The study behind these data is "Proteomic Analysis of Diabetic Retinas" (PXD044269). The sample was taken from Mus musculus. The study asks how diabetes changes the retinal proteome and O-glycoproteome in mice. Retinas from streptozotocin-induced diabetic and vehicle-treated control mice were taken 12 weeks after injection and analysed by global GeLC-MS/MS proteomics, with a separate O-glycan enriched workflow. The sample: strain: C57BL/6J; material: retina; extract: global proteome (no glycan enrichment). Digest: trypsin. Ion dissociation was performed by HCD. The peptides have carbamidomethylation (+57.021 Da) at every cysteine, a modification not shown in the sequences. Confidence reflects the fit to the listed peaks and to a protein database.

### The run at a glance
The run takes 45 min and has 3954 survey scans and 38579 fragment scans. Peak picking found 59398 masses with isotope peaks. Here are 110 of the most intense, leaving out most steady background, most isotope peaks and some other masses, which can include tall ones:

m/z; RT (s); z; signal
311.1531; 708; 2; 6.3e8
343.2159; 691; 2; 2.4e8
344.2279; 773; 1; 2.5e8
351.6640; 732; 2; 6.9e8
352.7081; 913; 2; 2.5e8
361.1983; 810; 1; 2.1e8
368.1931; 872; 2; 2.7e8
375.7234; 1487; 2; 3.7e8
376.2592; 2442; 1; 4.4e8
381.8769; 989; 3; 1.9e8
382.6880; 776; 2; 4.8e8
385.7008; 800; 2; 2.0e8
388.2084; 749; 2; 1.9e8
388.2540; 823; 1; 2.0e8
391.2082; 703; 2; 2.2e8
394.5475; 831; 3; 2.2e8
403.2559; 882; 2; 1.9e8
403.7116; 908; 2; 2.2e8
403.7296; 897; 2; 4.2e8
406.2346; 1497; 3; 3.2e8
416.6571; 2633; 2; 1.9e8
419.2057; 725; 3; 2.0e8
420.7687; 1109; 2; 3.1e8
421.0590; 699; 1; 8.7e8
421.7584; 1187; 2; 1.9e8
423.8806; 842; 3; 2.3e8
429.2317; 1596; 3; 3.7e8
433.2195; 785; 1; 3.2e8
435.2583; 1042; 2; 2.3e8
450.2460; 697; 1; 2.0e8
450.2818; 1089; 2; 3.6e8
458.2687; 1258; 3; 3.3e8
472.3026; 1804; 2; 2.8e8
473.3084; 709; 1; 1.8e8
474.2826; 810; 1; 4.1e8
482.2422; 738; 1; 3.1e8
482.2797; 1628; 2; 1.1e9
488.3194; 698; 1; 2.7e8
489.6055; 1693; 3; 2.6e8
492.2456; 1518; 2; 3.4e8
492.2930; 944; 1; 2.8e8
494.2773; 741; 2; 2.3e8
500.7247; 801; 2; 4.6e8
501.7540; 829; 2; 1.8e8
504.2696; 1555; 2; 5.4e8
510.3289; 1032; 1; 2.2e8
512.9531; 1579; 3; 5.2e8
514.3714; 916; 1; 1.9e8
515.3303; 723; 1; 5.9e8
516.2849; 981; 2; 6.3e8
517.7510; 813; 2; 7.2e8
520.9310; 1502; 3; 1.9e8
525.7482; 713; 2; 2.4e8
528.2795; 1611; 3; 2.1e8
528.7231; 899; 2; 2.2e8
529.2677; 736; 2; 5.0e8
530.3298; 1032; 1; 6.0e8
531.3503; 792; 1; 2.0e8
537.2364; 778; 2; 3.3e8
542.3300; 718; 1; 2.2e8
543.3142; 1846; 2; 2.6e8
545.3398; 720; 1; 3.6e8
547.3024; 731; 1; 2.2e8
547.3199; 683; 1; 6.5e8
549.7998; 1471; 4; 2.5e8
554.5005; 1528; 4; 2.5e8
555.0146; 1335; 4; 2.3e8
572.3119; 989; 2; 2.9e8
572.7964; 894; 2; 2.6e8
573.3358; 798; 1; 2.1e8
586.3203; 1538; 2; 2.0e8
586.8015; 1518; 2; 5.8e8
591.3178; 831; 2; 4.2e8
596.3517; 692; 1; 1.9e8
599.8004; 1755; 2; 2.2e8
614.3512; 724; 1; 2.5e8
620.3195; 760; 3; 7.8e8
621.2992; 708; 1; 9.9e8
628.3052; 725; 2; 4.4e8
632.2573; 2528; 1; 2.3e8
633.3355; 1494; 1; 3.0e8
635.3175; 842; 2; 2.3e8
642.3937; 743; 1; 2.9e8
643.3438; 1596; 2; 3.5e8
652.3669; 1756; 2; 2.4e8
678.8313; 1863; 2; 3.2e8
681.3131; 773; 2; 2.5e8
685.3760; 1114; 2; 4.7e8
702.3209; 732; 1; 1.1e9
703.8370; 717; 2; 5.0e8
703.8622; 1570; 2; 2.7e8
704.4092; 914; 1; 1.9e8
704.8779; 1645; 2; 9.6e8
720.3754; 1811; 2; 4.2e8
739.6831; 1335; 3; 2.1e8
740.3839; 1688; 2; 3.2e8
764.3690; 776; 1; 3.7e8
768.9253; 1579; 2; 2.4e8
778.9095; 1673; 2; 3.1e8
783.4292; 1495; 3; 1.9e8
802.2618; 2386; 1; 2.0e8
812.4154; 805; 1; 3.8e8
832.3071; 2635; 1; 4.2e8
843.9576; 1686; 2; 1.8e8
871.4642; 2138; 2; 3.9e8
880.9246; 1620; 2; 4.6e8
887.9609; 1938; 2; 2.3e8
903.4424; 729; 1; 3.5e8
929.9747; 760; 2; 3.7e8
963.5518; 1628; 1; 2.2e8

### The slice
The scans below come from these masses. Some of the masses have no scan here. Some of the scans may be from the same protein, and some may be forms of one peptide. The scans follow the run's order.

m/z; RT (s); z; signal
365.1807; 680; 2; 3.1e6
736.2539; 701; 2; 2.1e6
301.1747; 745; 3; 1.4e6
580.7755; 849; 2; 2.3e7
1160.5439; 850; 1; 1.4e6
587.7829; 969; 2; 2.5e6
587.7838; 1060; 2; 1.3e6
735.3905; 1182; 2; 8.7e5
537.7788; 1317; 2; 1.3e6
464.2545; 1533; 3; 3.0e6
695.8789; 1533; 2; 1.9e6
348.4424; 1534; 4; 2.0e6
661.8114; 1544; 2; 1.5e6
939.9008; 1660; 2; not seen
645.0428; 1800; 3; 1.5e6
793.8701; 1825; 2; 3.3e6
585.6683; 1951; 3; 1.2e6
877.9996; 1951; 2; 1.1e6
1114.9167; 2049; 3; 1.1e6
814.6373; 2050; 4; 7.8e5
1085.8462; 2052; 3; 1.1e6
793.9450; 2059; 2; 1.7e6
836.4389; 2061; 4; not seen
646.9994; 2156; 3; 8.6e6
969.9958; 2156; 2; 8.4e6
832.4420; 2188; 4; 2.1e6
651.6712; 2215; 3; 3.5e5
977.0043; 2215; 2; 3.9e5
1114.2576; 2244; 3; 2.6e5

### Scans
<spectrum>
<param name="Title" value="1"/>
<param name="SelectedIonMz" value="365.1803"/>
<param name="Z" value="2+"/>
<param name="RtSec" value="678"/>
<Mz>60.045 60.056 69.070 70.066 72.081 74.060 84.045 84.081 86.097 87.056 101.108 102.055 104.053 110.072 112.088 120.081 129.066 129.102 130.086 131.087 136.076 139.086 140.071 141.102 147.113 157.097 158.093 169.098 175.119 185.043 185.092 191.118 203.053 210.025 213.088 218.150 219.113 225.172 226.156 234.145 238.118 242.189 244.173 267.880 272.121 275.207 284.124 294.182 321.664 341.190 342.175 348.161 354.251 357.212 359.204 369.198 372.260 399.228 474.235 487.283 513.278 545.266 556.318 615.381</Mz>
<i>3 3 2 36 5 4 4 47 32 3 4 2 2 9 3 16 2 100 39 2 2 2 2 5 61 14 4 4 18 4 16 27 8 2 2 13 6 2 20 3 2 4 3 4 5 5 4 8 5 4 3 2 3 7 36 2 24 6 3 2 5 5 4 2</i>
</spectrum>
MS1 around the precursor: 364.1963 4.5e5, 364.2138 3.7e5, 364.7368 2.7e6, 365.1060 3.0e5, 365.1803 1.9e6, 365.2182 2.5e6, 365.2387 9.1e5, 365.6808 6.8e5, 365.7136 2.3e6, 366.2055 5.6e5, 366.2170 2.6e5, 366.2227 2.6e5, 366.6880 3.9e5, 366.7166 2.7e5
Candidate: SPADPSR
Conf.: 0.98
Source protein: Gamma-enolase (Eno2, P17183)
Ions assigned: 60.045 is a1, 70.066 is imm P, 112.088 is imm R-NH3, 157.097 is a2, 158.093 is y1-NH3, 175.119 is y1, 185.092 is b2, 238.118 is b3-H2O, 284.124 is internal PAD, 321.664 is y6++, 341.190 is y3-H2O, 342.175 is y3-NH3, 359.204 is y3, 474.235 is y4, 545.266 is y5

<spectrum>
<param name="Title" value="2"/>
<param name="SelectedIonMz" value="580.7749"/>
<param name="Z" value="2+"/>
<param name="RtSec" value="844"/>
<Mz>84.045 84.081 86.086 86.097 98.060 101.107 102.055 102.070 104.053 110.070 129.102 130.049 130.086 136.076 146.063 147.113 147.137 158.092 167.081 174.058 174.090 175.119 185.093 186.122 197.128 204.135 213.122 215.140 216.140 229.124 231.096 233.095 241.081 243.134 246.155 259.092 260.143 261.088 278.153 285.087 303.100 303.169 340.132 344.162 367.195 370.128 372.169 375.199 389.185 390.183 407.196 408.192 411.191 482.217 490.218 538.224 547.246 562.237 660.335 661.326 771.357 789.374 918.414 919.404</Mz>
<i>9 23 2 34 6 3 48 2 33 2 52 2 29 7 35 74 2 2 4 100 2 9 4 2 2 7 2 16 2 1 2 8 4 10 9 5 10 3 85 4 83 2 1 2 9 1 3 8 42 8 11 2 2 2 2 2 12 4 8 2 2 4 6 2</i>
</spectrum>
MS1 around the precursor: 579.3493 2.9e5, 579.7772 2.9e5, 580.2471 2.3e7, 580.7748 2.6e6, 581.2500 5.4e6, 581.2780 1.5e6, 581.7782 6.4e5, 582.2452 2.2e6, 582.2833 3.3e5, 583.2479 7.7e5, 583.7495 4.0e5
Candidate: IEEELGDEAR
Conf.: 0.90
Source protein: Gamma-enolase (Eno2, P17183)
Ions assigned: 84.045 is imm E-H2O, 86.097 is imm L/I, 102.055 is imm E, 158.092 is y1-NH3, 175.119 is y1, 215.140 is a2, 243.134 is b2, 246.155 is y2, 372.169 is b3, 375.199 is y3, 490.218 is y4, 547.246 is y5, 660.335 is y6, 771.357 is y7-H2O, 789.374 is y7, 918.414 is y8

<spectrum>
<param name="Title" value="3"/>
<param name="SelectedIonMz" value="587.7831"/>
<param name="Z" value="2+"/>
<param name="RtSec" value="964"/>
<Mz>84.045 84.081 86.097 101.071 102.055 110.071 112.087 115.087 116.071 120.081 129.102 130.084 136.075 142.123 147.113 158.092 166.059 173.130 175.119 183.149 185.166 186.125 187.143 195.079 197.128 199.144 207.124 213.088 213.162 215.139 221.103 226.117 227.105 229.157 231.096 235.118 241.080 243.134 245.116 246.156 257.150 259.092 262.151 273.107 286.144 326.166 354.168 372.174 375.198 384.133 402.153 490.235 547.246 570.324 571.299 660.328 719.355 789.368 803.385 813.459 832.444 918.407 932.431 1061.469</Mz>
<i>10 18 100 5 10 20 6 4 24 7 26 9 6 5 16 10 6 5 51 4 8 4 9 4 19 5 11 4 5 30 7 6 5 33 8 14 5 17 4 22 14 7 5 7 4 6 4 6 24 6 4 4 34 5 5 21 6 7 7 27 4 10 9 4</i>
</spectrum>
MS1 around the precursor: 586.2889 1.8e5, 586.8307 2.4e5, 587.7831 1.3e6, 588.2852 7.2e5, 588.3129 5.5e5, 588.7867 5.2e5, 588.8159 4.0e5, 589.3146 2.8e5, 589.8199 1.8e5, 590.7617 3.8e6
Against scan 2, the neutral mass is about 14.02 Da heavier. Shared peaks include scan 2's b2, b3, y1, y2, y3, y5 and y6. Shifted by that mass: scan 2's y7 to 803.385, y8 to 932.431.
Candidate: IEEE[Methyl]LGDEAR
Conf.: 0.85
Runners-up: another sequence or form (0.15)
Source protein: Gamma-enolase (Eno2, P17183)
Ions assigned: 84.045 is imm E-H2O, 86.097 is imm L/I, 102.055 is imm E, 112.087 is imm R-NH3, 158.092 is y1-NH3, 175.119 is y1, 215.139 is a2, 231.096 is internal EE-CO, 241.080 is internal EE-H2O, 243.134 is b2, 246.156 is y2, 257.150 is internal E[Methyl]L, 259.092 is internal EE, 273.107 is internal EE[Methyl], 354.168 is b3-H2O, 372.174 is b3, 375.198 is y3, 402.153 is internal EEE[Methyl], 547.246 is y5, 660.328 is y6, 803.385 is y7, 932.431 is y8, 1061.469 is y9

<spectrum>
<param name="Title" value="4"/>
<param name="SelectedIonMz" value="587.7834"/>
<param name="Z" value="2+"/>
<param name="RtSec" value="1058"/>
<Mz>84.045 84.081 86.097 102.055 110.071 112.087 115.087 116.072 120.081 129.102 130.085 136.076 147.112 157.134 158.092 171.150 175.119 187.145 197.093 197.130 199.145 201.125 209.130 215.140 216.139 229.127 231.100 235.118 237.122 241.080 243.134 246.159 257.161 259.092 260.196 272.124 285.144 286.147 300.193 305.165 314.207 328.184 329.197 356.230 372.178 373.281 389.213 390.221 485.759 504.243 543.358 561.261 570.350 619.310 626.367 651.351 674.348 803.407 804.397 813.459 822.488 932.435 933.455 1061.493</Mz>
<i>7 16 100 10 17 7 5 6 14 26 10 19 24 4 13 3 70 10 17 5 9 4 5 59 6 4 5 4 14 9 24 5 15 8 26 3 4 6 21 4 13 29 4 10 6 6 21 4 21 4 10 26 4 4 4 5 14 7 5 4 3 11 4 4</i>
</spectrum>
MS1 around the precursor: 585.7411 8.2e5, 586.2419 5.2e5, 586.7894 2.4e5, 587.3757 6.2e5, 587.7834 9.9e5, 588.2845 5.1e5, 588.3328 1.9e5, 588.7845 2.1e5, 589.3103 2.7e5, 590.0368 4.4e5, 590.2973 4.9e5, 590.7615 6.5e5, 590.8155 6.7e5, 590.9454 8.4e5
Same precursor as scan 3, but 2 min later. A modification may sit on another residue here, which would move the fragments between the two sites. Shared peaks include that scan's b2, b3, y1, y2, y8 and y9.
Candidate: IEEELGDE[Methyl]AR
Conf.: 0.90
Source protein: Gamma-enolase (Eno2, P17183)
Ions assigned: 84.045 is imm E-H2O, 86.097 is imm L/I, 102.055 is imm E, 112.087 is imm R-NH3, 158.092 is y1-NH3, 175.119 is y1, 215.140 is a2, 229.127 is y2-NH3, 231.100 is internal EE-CO, 241.080 is internal EE-H2O, 243.134 is b2, 246.159 is y2, 259.092 is internal EE, 272.124 is y5-H2O++, 372.178 is b3, 389.213 is y3, 504.243 is y4, 561.261 is y5, 674.348 is y6, 932.435 is y8, 1061.493 is y9

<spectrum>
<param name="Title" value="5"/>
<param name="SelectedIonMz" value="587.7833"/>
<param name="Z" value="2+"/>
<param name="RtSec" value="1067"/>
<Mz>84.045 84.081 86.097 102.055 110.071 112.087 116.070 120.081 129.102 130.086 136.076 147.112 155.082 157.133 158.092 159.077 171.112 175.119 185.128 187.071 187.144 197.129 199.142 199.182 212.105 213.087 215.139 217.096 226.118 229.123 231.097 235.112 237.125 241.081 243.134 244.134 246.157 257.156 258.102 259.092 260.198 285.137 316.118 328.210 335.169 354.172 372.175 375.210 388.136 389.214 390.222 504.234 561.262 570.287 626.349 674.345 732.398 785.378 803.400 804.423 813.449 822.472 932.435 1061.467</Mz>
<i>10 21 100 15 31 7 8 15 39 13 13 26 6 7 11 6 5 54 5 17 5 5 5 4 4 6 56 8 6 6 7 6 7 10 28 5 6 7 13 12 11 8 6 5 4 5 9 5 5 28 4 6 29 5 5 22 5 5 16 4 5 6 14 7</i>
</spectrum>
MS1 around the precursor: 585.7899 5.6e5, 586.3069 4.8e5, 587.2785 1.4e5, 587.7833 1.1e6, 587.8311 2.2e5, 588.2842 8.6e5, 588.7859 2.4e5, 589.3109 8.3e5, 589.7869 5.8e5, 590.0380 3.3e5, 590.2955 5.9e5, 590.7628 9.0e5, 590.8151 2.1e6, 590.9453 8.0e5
Same precursor as scan 4 and at about the same time. Recurring here: that scan's b3, y1, y2, y3, y4, y5, y6 and y8.
Candidate: IEEELGDE[Methyl]AR
Conf.: 0.90
Source protein: Gamma-enolase (Eno2, P17183)
Ions assigned: 84.045 is imm E-H2O, 86.097 is imm L/I, 102.055 is imm E, 112.087 is imm R-NH3, 158.092 is y1-NH3, 171.112 is internal LG, 175.119 is y1, 215.139 is a2, 231.097 is internal EE-CO, 241.081 is internal EE-H2O, 243.134 is b2, 246.157 is y2, 259.092 is internal EE, 372.175 is b3, 388.136 is internal EEE, 389.214 is y3, 504.234 is y4, 561.262 is y5, 674.345 is y6, 785.378 is y7-H2O, 932.435 is y8, 1061.467 is y9

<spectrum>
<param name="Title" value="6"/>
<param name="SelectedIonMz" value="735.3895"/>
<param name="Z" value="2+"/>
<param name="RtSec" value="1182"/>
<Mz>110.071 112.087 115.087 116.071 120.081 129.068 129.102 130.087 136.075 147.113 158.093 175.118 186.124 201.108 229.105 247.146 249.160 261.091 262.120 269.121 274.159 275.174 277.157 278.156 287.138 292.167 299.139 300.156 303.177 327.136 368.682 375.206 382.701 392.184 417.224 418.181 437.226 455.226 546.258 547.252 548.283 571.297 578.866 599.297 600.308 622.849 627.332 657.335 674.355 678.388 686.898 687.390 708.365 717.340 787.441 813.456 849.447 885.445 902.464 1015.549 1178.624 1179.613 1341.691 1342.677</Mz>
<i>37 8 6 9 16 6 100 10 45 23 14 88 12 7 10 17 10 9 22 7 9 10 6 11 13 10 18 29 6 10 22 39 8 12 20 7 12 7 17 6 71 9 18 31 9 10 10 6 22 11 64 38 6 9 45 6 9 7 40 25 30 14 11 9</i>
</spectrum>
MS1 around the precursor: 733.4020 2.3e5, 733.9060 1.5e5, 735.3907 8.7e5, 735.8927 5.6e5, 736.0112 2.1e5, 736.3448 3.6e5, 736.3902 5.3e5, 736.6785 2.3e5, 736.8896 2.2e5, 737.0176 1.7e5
Candidate: KYYLDLKENQR
Conf.: 0.99
Source protein: Transcriptional regulator protein Pur-beta (Purb, O35295) (or a close relative)
Ions assigned: 112.087 is imm R-NH3, 136.075 is imm Y, 158.093 is y1-NH3, 175.118 is y1, 274.159 is b2-H2O, 292.167 is b2, 303.177 is y2, 417.224 is y3, 437.226 is b3-H2O, 455.226 is b3, 546.258 is y4, 657.335 is y5-NH3, 674.355 is y5, 787.441 is y6, 885.445 is y7-NH3, 902.464 is y7, 1015.549 is y8, 1178.624 is y9, 1341.691 is y10

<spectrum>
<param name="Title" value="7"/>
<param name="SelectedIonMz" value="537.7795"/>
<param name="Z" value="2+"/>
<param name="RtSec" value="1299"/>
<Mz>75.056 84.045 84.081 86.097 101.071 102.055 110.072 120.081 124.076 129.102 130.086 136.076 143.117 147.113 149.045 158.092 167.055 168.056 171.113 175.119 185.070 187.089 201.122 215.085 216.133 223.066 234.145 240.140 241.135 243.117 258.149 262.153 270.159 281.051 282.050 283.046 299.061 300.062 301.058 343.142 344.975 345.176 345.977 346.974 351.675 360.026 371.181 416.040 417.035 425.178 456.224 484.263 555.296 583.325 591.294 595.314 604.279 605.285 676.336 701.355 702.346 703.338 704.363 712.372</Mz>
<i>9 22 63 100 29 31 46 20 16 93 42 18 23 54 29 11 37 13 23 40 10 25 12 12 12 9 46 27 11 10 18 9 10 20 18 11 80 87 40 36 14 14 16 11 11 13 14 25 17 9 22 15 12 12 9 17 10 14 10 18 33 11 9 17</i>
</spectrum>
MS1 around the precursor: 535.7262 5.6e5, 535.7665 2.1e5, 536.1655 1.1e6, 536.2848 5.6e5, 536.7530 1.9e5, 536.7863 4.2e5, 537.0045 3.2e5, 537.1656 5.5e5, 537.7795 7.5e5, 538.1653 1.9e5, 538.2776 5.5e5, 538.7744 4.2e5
Candidate: unidentified

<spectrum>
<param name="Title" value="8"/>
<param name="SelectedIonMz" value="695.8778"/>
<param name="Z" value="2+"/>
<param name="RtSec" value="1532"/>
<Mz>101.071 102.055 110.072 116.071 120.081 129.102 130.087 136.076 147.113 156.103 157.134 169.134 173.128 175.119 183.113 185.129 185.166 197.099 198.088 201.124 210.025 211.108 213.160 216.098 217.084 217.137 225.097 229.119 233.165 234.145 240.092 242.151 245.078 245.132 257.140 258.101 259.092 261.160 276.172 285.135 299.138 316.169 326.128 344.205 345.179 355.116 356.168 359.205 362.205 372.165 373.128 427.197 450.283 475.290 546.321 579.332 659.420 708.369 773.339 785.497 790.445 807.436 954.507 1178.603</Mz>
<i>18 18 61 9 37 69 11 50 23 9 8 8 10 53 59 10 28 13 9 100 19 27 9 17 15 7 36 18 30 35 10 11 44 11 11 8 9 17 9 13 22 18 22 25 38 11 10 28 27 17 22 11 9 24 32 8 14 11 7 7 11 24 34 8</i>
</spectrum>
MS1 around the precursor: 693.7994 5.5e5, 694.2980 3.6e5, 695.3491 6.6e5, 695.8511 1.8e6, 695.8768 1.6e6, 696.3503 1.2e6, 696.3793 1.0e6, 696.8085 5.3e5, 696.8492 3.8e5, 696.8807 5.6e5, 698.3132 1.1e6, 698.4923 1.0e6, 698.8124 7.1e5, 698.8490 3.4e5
Candidate: LVSHFVEEFKR
Conf.: 0.99
Source protein: Heat shock 70 kDa protein 1A (Hspa1a, Q61696) (or a close relative)
Ions assigned: 102.055 is imm E, 110.072 is imm H, 120.081 is imm F, 175.119 is y1, 185.166 is a2, 213.160 is b2, 372.165 is internal SHF, 450.283 is y3, 579.332 is y4, 708.369 is y5, 807.436 is y6, 954.507 is y7, 1178.603 is y9

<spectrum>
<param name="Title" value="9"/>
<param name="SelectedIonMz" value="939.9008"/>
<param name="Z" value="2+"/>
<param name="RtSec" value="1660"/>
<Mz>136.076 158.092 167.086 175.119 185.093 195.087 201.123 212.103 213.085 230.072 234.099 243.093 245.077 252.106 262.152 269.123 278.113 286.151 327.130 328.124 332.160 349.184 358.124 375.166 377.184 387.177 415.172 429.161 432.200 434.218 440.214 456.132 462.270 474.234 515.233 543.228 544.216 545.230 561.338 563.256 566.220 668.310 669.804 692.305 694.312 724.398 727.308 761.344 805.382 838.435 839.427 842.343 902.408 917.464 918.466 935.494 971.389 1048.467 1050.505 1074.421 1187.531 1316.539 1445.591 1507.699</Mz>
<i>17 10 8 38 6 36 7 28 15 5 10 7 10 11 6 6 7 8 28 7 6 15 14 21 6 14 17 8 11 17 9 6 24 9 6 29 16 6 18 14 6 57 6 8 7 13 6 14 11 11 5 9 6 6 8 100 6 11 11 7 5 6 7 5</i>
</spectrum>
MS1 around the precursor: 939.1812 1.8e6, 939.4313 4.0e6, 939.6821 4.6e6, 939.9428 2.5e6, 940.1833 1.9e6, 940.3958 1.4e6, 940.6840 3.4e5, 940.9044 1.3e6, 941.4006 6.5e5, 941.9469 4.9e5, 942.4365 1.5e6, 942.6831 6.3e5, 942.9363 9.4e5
Candidate: [Acetyl]-AEDADMRNELEEMQR
Conf.: 0.99
Source protein: Synaptosomal-associated protein 25 (Snap25, P60879)
Ions assigned: 158.092 is y1-NH3, 175.119 is y1, 243.093 is b2, 286.151 is y2-NH3, 358.124 is b3, 429.161 is b4, 434.218 is y3, 563.256 is y4, 668.310 is y10++, 692.305 is y5, 761.344 is y12++, 805.382 is y6, 1048.467 is y8, 1074.421 is b9, 1187.531 is y9-NH3, 1316.539 is b11, 1445.591 is b12
Probably mixed in: HGGYQPSDEHKTDLNPDNLQGGDDLDPNYVLSSR, charge 4, m/z 939.18; its peaks: 195.087 is b2, 262.152 is y2, 349.184 is y3, 415.172 is b4, 462.270 is y4, 543.228 is b5, 561.338 is y5, 724.398 is y6, 838.435 is y7, 842.343 is b8, 935.494 is y8, 971.389 is b9, 1507.699 is y14

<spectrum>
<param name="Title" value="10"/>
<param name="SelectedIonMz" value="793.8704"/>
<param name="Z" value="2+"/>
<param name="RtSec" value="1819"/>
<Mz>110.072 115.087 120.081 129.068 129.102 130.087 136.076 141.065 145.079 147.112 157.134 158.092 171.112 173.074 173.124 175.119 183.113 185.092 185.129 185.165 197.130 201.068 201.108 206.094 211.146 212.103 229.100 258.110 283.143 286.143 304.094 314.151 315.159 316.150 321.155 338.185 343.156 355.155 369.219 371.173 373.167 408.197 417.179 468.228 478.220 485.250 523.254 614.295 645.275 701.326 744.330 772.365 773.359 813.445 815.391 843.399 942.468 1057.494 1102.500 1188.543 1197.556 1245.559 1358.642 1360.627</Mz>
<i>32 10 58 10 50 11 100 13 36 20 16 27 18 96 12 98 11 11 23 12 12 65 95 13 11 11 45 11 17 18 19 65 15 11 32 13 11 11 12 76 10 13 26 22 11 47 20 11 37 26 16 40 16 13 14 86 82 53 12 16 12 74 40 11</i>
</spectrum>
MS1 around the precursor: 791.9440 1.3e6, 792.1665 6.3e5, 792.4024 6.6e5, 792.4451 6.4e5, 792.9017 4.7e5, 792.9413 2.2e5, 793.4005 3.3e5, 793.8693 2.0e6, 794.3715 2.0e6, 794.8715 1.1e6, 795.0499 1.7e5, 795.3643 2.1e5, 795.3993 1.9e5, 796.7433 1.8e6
Candidate: unidentified

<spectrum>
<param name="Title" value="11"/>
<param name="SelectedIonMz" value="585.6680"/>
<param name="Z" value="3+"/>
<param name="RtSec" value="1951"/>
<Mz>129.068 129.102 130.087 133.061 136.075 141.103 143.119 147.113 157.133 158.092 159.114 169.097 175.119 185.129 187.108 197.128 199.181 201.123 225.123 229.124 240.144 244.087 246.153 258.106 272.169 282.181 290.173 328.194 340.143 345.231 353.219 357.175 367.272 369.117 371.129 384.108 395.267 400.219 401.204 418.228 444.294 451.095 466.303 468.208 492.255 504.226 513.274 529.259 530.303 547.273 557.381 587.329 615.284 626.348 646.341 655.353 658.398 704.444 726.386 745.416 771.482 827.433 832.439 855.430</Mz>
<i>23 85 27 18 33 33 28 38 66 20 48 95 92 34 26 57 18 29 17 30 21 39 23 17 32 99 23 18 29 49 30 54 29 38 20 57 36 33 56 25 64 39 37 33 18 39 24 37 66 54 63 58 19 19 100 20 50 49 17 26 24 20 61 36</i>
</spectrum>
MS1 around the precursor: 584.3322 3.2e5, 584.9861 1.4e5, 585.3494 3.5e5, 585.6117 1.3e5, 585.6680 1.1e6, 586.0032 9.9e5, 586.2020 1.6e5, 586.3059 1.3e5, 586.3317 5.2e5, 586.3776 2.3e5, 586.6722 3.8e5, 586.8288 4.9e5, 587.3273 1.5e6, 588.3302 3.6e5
Candidate: IAPALISSGISVVEQE[Methyl]K
Conf.: 0.90
Source protein: Gamma-enolase (Eno2, P17183)
Ions assigned: 129.102 is y1-H2O, 130.087 is y1-NH3, 147.113 is y1, 157.133 is a2, 185.129 is b2, 282.181 is b3, 290.173 is y2, 353.219 is b4, 357.175 is internal VEQ, 395.267 is internal PALI, 400.219 is y3-H2O, 401.204 is y3-NH3, 418.228 is y3, 466.303 is b5, 529.259 is y4-H2O, 547.273 is y4, 646.341 is y5, 745.416 is y6, 832.439 is y7

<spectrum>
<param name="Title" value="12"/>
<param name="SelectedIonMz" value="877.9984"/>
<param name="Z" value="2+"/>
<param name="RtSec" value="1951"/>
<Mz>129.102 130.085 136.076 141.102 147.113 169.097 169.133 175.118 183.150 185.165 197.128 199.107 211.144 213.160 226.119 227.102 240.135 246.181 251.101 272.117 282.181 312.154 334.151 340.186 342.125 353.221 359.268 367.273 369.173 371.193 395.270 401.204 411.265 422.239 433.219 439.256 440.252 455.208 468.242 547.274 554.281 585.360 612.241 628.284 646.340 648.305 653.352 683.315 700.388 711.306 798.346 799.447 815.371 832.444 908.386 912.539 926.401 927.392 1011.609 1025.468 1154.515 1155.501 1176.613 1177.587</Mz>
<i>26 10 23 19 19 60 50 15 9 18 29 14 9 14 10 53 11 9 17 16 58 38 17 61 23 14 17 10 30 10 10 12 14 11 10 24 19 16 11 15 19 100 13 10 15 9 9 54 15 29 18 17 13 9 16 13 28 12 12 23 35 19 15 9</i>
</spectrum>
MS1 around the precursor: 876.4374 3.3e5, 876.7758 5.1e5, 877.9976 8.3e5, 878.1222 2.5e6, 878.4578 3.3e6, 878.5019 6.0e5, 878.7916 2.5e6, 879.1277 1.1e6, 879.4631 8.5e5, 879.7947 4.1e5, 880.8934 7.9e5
Candidate: IAPALISSGISVVEQE[Methyl]K
Conf.: 0.35
Runners-up: another sequence or form (0.65)
Source protein: Gamma-enolase (Eno2, P17183), if the peptide is right
Ions assigned: 129.102 is y1-H2O, 130.085 is y1-NH3, 147.113 is y1, 282.181 is b3, 353.221 is b4, 401.204 is y3-NH3, 547.274 is y4, 646.340 is y5, 832.444 is y7, 1176.613 is y11

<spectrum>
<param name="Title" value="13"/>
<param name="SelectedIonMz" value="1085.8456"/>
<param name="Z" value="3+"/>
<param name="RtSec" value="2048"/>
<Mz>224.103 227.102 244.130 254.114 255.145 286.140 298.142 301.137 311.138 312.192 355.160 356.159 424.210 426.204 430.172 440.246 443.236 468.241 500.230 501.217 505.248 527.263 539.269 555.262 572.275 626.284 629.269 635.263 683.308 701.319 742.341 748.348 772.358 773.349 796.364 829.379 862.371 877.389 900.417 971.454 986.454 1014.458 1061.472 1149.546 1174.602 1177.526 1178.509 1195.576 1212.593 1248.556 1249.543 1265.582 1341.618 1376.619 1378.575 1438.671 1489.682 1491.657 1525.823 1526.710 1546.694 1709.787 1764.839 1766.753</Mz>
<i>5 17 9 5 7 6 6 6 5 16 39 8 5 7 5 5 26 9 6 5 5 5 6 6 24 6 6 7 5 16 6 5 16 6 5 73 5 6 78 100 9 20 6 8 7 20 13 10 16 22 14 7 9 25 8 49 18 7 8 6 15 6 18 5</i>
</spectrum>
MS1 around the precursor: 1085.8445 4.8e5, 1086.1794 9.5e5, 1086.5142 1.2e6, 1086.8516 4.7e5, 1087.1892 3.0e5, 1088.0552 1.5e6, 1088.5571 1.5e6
Candidate: DSLGDFIEHYAQLGPSSPEQLAAGAEEGGGPR
Conf.: 0.99
Source protein: Transcriptional regulator protein Pur-beta (Purb, O35295)
Ions assigned: 227.102 is internal PE, 255.145 is y2-NH3, 286.140 is internal LGD, 298.142 is b3-H2O, 355.160 is b4-H2O, 426.204 is y5-NH3, 430.172 is internal EHY, 443.236 is y5, 468.241 is internal PEQL, 527.263 is internal FIEH, 555.262 is y6-NH3, 572.275 is y6, 635.263 is b6, 683.308 is y7-H2O, 701.319 is y7, 748.348 is b7, 772.358 is y8, 829.379 is y9, 877.389 is b8, 900.417 is y10, 971.454 is y11, 986.454 is a9, 1014.458 is b9, 1177.526 is b10, 1195.576 is y13-NH3, 1212.593 is y13, 1248.556 is b11, 1341.618 is y14, 1376.619 is b12, 1438.671 is y15, 1489.682 is b13, 1546.694 is b14, 1709.787 is y18

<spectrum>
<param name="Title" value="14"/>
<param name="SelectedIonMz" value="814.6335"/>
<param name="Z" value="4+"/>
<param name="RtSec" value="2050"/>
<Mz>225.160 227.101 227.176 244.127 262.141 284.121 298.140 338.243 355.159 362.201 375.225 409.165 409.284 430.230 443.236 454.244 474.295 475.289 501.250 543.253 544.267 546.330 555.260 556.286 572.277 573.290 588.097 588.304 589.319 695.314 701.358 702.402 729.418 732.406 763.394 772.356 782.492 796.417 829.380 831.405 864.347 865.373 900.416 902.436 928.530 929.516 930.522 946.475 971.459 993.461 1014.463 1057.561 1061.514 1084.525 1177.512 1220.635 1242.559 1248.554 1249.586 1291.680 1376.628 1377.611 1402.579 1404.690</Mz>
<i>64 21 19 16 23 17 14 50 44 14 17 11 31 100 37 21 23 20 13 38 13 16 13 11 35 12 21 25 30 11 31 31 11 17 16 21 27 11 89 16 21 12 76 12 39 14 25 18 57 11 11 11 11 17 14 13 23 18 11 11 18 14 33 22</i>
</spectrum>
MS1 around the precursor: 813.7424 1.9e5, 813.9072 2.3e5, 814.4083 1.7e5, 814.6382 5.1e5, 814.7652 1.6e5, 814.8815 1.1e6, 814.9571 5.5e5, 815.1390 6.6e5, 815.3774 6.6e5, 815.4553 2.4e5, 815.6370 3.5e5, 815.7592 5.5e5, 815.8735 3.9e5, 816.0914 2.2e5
Same neutral mass as scan 13, at another charge and at about the same time. Recurring here: that scan's b11, b12, y5, y6, y8, y9, y10 and y11.
Candidate: DSLGDFIEHYAQLGPSSPEQLAAGAEEGGGPR
Conf.: 0.90
Source protein: Transcriptional regulator protein Pur-beta (Purb, O35295)
Ions assigned: 298.140 is b3-H2O, 355.159 is b4-H2O, 443.236 is y5, 543.253 is internal IEHY, 555.260 is y6-NH3, 572.277 is y6, 772.356 is y8, 829.380 is y9, 900.416 is y10, 971.459 is y11, 1014.463 is b9, 1084.525 is y12, 1177.512 is b10, 1248.554 is b11, 1376.628 is b12

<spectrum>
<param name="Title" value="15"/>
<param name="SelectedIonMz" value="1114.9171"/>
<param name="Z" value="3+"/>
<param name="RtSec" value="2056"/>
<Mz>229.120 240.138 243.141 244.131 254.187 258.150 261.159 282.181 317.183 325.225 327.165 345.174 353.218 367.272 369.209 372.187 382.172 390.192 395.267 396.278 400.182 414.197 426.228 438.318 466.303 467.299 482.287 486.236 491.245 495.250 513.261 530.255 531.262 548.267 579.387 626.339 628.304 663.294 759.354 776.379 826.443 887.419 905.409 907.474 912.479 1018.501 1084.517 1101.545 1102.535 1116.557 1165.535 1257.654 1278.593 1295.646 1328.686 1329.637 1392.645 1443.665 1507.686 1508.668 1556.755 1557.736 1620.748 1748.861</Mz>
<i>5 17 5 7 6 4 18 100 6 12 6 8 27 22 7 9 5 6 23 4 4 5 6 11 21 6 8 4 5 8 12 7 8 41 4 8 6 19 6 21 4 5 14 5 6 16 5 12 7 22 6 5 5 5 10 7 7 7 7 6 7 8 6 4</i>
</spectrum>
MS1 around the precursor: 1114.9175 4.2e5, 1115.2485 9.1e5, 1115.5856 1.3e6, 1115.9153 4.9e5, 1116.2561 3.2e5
Relative to scan 11, this peptide measures about 1587.75 Da heavier. The peaks in common include scan 11's b3, b4 and b5.
Candidate: IAPALISSGISVVEQEKLDNLM[Oxidation]LELDGTENK
Conf.: 0.99
Source protein: Gamma-enolase (Eno2, P17183)
Ions assigned: 229.120 is internal VE, 244.131 is y2-NH3, 254.187 is a3, 261.159 is y2, 282.181 is b3, 325.225 is a4, 345.174 is internal ISSG, 353.218 is b4, 372.187 is y3-H2O, 390.192 is y3, 395.267 is internal PALI, 466.303 is b5, 491.245 is y4, 530.255 is y5-H2O, 548.267 is y5, 579.387 is b6, 663.294 is y6, 759.354 is y7-NH3, 776.379 is y7, 887.419 is y8-H2O, 905.409 is y8, 1018.501 is y9, 1101.545 is y10-CH4SO, 1165.535 is y10, 1295.646 is y23++, 1392.645 is y12, 1507.686 is y13, 1620.748 is y14, 1748.861 is y15

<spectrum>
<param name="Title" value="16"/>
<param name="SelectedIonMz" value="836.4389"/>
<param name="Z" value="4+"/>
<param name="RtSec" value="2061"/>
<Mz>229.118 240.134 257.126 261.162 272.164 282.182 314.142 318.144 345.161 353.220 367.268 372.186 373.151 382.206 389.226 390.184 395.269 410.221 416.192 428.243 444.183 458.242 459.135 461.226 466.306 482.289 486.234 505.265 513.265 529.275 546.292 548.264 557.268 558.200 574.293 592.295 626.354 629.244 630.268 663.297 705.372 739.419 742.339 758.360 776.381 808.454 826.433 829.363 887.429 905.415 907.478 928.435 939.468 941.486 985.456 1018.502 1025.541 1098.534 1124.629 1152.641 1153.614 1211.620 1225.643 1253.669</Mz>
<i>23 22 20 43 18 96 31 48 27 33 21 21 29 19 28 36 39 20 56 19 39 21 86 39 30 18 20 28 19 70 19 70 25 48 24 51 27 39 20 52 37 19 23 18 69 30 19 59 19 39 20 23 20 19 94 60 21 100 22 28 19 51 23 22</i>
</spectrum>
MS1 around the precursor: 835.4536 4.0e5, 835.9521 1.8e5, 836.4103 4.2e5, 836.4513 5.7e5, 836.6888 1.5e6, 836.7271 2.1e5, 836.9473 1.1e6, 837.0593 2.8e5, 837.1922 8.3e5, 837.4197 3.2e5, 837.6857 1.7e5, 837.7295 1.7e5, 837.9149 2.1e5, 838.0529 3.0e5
The same neutral mass as scan 15, at another charge and at about the same time. The peaks in common include that scan's b3, b4, b5, y5, y6, y7, y8 and y9.
Candidate: IAPALISSGISVVEQEKLDNLM[Oxidation]LELDGTENK
Conf.: 0.90
Source protein: Gamma-enolase (Eno2, P17183)
Ions assigned: 240.134 is internal APA, 282.182 is b3, 353.220 is b4, 372.186 is y3-H2O, 395.269 is internal PALI, 466.306 is b5, 548.264 is y5, 663.297 is y6, 758.360 is y7-H2O, 776.381 is y7, 905.415 is y8, 939.468 is y16++, 1018.502 is y9

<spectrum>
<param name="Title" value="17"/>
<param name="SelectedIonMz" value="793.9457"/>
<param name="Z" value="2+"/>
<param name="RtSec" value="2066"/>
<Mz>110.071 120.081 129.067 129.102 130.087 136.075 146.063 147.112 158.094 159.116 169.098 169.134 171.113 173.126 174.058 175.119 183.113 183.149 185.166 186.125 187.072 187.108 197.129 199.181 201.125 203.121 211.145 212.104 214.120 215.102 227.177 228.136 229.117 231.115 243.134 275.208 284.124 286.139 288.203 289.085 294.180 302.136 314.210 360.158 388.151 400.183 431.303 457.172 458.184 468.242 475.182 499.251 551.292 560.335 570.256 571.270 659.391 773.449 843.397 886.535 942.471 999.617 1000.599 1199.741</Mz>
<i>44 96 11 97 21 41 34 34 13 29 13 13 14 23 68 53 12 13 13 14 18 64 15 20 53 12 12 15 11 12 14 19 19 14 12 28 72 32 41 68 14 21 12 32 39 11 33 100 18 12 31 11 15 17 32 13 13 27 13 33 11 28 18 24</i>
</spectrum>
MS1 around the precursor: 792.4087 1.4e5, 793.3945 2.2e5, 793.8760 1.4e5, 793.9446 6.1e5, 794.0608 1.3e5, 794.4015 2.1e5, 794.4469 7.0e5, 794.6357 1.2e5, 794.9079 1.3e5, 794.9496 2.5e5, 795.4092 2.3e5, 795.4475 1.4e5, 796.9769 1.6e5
Candidate: [Acetyl]-MDVSLLLNVEGVKK
Conf.: 0.99
Source protein: Aryl-hydrocarbon-interacting protein-like 1 (Aipl1, Q924K1)
Ions assigned: 129.102 is y1-H2O, 130.087 is y1-NH3, 146.063 is a1, 147.112 is y1, 174.058 is b1, 275.208 is y2, 284.124 is internal DVS-H2O, 286.139 is internal VEG, 289.085 is b2, 302.136 is internal DVS, 360.158 is a3, 388.151 is b3, 400.183 is internal NVEG, 431.303 is y4, 457.172 is b4-H2O, 475.182 is b4, 560.335 is y5, 570.256 is b5-H2O, 773.449 is y7, 886.535 is y8, 999.617 is y9, 1199.741 is y11

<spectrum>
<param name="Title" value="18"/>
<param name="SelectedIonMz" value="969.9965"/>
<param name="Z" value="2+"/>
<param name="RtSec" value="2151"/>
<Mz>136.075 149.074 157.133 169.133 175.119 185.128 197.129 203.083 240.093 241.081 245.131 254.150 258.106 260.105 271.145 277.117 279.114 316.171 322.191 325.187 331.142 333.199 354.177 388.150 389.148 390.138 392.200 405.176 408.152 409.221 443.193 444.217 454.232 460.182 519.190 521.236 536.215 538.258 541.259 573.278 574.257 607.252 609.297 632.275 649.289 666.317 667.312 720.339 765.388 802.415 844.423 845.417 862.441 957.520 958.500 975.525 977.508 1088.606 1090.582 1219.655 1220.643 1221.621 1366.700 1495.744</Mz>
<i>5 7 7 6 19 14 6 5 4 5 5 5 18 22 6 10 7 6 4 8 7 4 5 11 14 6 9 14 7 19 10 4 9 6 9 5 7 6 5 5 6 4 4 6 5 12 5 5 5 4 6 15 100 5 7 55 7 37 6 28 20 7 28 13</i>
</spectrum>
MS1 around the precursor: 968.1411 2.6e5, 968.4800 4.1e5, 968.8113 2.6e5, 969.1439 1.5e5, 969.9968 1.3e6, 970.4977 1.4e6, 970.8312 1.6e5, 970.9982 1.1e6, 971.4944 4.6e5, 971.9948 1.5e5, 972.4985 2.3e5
Candidate: LAMQEFMILPVGAESFR
Conf.: 0.99
Source protein: Gamma-enolase (Eno2, P17183)
Ions assigned: 157.133 is a2, 169.133 is internal PV-CO, 175.119 is y1, 185.128 is b2, 197.129 is internal PV, 203.083 is internal AM, 245.131 is internal MI, 254.150 is internal PVG, 258.106 is internal QE, 260.105 is internal MQ, 277.117 is internal EF, 279.114 is internal FM, 316.171 is b3, 322.191 is y2, 325.187 is internal PVGA, 331.142 is internal AMQ, 389.148 is internal MQE, 392.200 is y3-NH3, 405.176 is internal QEF, 409.221 is y3, 454.232 is internal PVGAE, 460.182 is internal AMQE, 521.236 is y4-NH3, 536.215 is internal MQEF, 538.258 is y4, 541.259 is internal PVGAES, 573.278 is b5, 609.297 is y5, 649.289 is y6-NH3, 666.317 is y6, 720.339 is b6, 765.388 is y7, 844.423 is y8-H2O, 845.417 is y8-NH3, 862.441 is y8, 957.520 is y9-H2O, 958.500 is y9-NH3, 975.525 is y9, 1088.606 is y10, 1219.655 is y11, 1366.700 is y12, 1495.744 is y13

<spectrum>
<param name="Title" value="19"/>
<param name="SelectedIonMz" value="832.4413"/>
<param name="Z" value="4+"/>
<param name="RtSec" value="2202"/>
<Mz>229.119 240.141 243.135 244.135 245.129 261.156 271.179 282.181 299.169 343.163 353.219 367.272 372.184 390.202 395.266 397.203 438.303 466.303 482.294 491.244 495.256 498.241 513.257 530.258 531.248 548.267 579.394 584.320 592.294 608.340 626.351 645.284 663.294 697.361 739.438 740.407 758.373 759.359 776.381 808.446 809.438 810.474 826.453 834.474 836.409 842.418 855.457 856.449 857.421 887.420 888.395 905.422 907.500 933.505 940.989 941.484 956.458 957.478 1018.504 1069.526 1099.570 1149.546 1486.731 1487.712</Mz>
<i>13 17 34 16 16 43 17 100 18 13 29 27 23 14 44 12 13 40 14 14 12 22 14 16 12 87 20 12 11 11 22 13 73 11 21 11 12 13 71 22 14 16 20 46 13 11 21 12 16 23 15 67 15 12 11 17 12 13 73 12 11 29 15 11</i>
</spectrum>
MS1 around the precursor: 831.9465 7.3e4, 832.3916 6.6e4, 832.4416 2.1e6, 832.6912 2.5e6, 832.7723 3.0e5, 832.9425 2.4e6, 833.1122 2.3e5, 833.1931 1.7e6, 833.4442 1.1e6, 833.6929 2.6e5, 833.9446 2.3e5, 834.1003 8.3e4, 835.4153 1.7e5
Relative to scan 16, this peptide measures about 15.99 Da lighter. Shared peaks include that scan's b3, b4, b5, y5, y6, y7, y8 and y9.
Candidate: IAPALISSGISVVEQEKLDNLMLELDGTENK
Conf.: 0.90
Source protein: Gamma-enolase (Eno2, P17183)
Ions assigned: 229.119 is internal VE, 243.135 is internal LE, 261.156 is y2, 282.181 is b3, 343.163 is internal LDN, 353.219 is b4, 372.184 is y3-H2O, 390.202 is y3, 395.266 is internal PALI, 466.303 is b5, 482.294 is internal PALIS, 491.244 is y4, 530.258 is y5-H2O, 531.248 is y5-NH3, 548.267 is y5, 579.394 is b6, 645.284 is y6-H2O, 663.294 is y6, 758.373 is y7-H2O, 759.359 is y7-NH3, 776.381 is y7, 810.474 is b9, 887.420 is y8-H2O, 888.395 is y8-NH3, 905.422 is y8, 1018.504 is y9, 1149.546 is y10

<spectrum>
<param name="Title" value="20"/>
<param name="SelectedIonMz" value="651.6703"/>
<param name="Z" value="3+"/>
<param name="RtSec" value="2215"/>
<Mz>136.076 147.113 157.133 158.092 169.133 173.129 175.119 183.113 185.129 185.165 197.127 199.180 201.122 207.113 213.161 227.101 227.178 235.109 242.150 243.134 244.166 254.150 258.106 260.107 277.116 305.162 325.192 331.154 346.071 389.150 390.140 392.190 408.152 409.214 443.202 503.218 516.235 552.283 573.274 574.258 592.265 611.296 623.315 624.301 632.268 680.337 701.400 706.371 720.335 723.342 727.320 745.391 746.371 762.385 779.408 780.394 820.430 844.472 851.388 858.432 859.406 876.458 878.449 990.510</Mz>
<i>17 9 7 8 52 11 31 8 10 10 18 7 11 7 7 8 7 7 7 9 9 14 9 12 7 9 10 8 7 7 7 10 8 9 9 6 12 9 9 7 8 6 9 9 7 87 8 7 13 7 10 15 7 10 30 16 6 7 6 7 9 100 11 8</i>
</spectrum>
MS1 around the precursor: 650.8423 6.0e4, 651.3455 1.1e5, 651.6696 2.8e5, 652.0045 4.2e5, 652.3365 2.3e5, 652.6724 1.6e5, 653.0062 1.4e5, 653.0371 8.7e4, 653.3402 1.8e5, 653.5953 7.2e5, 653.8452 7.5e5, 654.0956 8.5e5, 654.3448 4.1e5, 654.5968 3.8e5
Against scan 18, this peptide measures about 14.01 Da heavier. Recurring here: scan 18's b2, b5, b6, y1 and y3. Shifted by that mass: scan 18's y4 to 552.283, y5 to 623.315, y6 to 680.337, y7 to 779.408, y8 to 876.458.
Candidate: LAMQEFMILPVGAE[Methyl]SFR
Conf.: 0.90
Source protein: Gamma-enolase (Eno2, P17183)
Ions assigned: 157.133 is a2, 158.092 is y1-NH3, 169.133 is internal PV-CO, 175.119 is y1, 185.129 is b2, 197.127 is internal PV, 207.113 is internal SF-CO, 235.109 is internal SF, 254.150 is internal PVG, 260.107 is internal MQ, 277.116 is internal EF, 305.162 is y2-NH3, 389.150 is internal MQE, 392.190 is y3-NH3, 409.214 is y3, 552.283 is y4, 573.274 is b5, 623.315 is y5, 680.337 is y6, 720.335 is b6, 762.385 is y7-NH3, 779.408 is y7, 851.388 is b7, 858.432 is y8-H2O, 876.458 is y8

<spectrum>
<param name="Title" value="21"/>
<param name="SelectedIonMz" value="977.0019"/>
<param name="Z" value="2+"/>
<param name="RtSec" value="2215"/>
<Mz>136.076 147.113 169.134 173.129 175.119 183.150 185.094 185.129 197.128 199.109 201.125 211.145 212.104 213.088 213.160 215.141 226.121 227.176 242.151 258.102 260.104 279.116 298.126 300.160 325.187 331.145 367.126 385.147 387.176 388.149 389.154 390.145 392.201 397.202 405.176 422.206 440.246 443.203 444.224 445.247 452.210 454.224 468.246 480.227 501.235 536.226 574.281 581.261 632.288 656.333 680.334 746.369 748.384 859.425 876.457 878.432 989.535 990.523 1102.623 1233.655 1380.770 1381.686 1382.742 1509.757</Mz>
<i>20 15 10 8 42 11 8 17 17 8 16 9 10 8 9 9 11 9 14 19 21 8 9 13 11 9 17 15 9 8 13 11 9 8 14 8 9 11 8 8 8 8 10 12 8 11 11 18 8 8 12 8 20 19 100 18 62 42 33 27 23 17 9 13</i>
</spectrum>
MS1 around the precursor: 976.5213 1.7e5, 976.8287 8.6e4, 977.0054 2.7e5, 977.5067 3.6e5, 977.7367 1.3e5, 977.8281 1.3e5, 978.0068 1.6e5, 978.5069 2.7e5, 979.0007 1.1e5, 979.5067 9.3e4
The same neutral mass as scan 20, in a different charge state and at about the same time. Shared peaks include that scan's b2, y1, y6 and y8.
Candidate: LAMQEFMILPVGAE[Methyl]SFR
Conf.: 0.85
Runners-up: another sequence or form (0.15)
Source protein: Gamma-enolase (Eno2, P17183)
Ions assigned: 175.119 is y1, 185.129 is b2, 325.187 is internal PVGA, 331.145 is internal AMQ, 392.201 is internal FMI, 405.176 is internal QEF, 444.224 is b4, 468.246 is internal PVGAE[Methyl], 680.334 is y6, 859.425 is y8-NH3, 876.457 is y8, 989.535 is y9, 1102.623 is y10, 1233.655 is y11, 1509.757 is y13

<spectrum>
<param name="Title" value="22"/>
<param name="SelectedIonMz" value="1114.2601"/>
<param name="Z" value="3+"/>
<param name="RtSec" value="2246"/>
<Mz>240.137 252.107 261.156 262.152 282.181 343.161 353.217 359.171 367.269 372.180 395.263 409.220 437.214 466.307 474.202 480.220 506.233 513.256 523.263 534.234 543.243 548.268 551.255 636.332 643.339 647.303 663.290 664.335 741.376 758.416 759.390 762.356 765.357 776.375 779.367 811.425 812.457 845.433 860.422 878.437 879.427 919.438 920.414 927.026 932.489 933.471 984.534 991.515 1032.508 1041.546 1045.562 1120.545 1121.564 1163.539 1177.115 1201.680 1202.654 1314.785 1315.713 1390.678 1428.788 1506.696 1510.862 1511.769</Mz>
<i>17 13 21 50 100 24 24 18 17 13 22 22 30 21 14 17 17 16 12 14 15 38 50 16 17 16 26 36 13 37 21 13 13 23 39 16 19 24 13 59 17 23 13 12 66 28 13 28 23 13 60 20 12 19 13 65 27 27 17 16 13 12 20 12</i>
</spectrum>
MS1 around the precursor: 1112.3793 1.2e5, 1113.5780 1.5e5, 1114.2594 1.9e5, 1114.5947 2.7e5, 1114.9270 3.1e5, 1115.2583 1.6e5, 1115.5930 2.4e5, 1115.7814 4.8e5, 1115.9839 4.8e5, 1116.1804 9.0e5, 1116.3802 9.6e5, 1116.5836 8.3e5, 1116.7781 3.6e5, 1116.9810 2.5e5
Candidate: IAPALISSGISVVEQEKLDNLMLE[Methyl]LDGTENK
Conf.: 0.40
Runners-up: another sequence or form (0.60)
Source protein: Gamma-enolase (Eno2, P17183), if the peptide is right
Ions assigned: 261.156 is y2, 282.181 is b3, 343.161 is internal LDN, 353.217 is b4, 359.171 is internal NLM, 395.263 is internal PALI, 466.307 is b5, 474.202 is internal DNLM, 548.268 is y5, 663.290 is y6, 776.375 is y7, 919.438 is y8, 1032.508 is y9, 1163.539 is y10, 1202.654 is b23-H2O++, 1390.678 is y12

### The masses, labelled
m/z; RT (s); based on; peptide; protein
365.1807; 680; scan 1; SPADPSR; Eno2
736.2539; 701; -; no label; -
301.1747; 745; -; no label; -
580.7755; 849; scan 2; IEEELGDEAR; Eno2
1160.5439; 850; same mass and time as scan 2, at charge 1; IEEELGDEAR; Eno2
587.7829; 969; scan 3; IEEE[Methyl]LGDEAR; Eno2
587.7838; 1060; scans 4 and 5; IEEELGDE[Methyl]AR; Eno2
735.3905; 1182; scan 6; KYYLDLKENQR; Purb (or a close relative)
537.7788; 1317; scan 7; no label; -
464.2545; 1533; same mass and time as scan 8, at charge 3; LVSHFVEEFKR; Hspa1a (or a close relative)
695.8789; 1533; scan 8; LVSHFVEEFKR; Hspa1a (or a close relative)
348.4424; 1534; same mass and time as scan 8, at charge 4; LVSHFVEEFKR; Hspa1a (or a close relative)
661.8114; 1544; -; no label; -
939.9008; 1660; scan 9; [Acetyl]-AEDADMRNELEEMQR; Snap25
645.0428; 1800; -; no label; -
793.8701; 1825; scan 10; no label; -
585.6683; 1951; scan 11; IAPALISSGISVVEQE[Methyl]K; Eno2
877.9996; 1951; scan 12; IAPALISSGISVVEQE[Methyl]K (only a guess); Eno2, if the peptide is right
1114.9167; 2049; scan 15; IAPALISSGISVVEQEKLDNLM[Oxidation]LELDGTENK; Eno2
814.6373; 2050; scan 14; DSLGDFIEHYAQLGPSSPEQLAAGAEEGGGPR; Purb
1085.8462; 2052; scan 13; DSLGDFIEHYAQLGPSSPEQLAAGAEEGGGPR; Purb
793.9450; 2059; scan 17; [Acetyl]-MDVSLLLNVEGVKK; Aipl1
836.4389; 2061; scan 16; IAPALISSGISVVEQEKLDNLM[Oxidation]LELDGTENK; Eno2
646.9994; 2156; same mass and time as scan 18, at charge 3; LAMQEFMILPVGAESFR; Eno2
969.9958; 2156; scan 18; LAMQEFMILPVGAESFR; Eno2
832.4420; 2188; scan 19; IAPALISSGISVVEQEKLDNLMLELDGTENK; Eno2
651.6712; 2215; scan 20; LAMQEFMILPVGAE[Methyl]SFR; Eno2
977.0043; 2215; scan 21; LAMQEFMILPVGAE[Methyl]SFR; Eno2
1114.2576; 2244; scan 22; IAPALISSGISVVEQEKLDNLMLE[Methyl]LDGTENK (only a guess); Eno2, if the peptide is right

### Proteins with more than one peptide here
- Scans 1, 2, 3, 4, 5, 11, 15, 16, 18, 19, 20 and 21: 5 peptides of Gamma-enolase (Eno2, P17183). These scans cover residues 73-103, 163-179, 263-269 and 413-422 of its 434 residues. Scans 12 and 22 may belong here too.
- Scans 6, 13 and 14: 2 peptides of Transcriptional regulator protein Pur-beta (Purb, O35295). These scans cover residues 97-128 and 142-152 of its 324 residues. 1 of the peptides could also come from a close relative.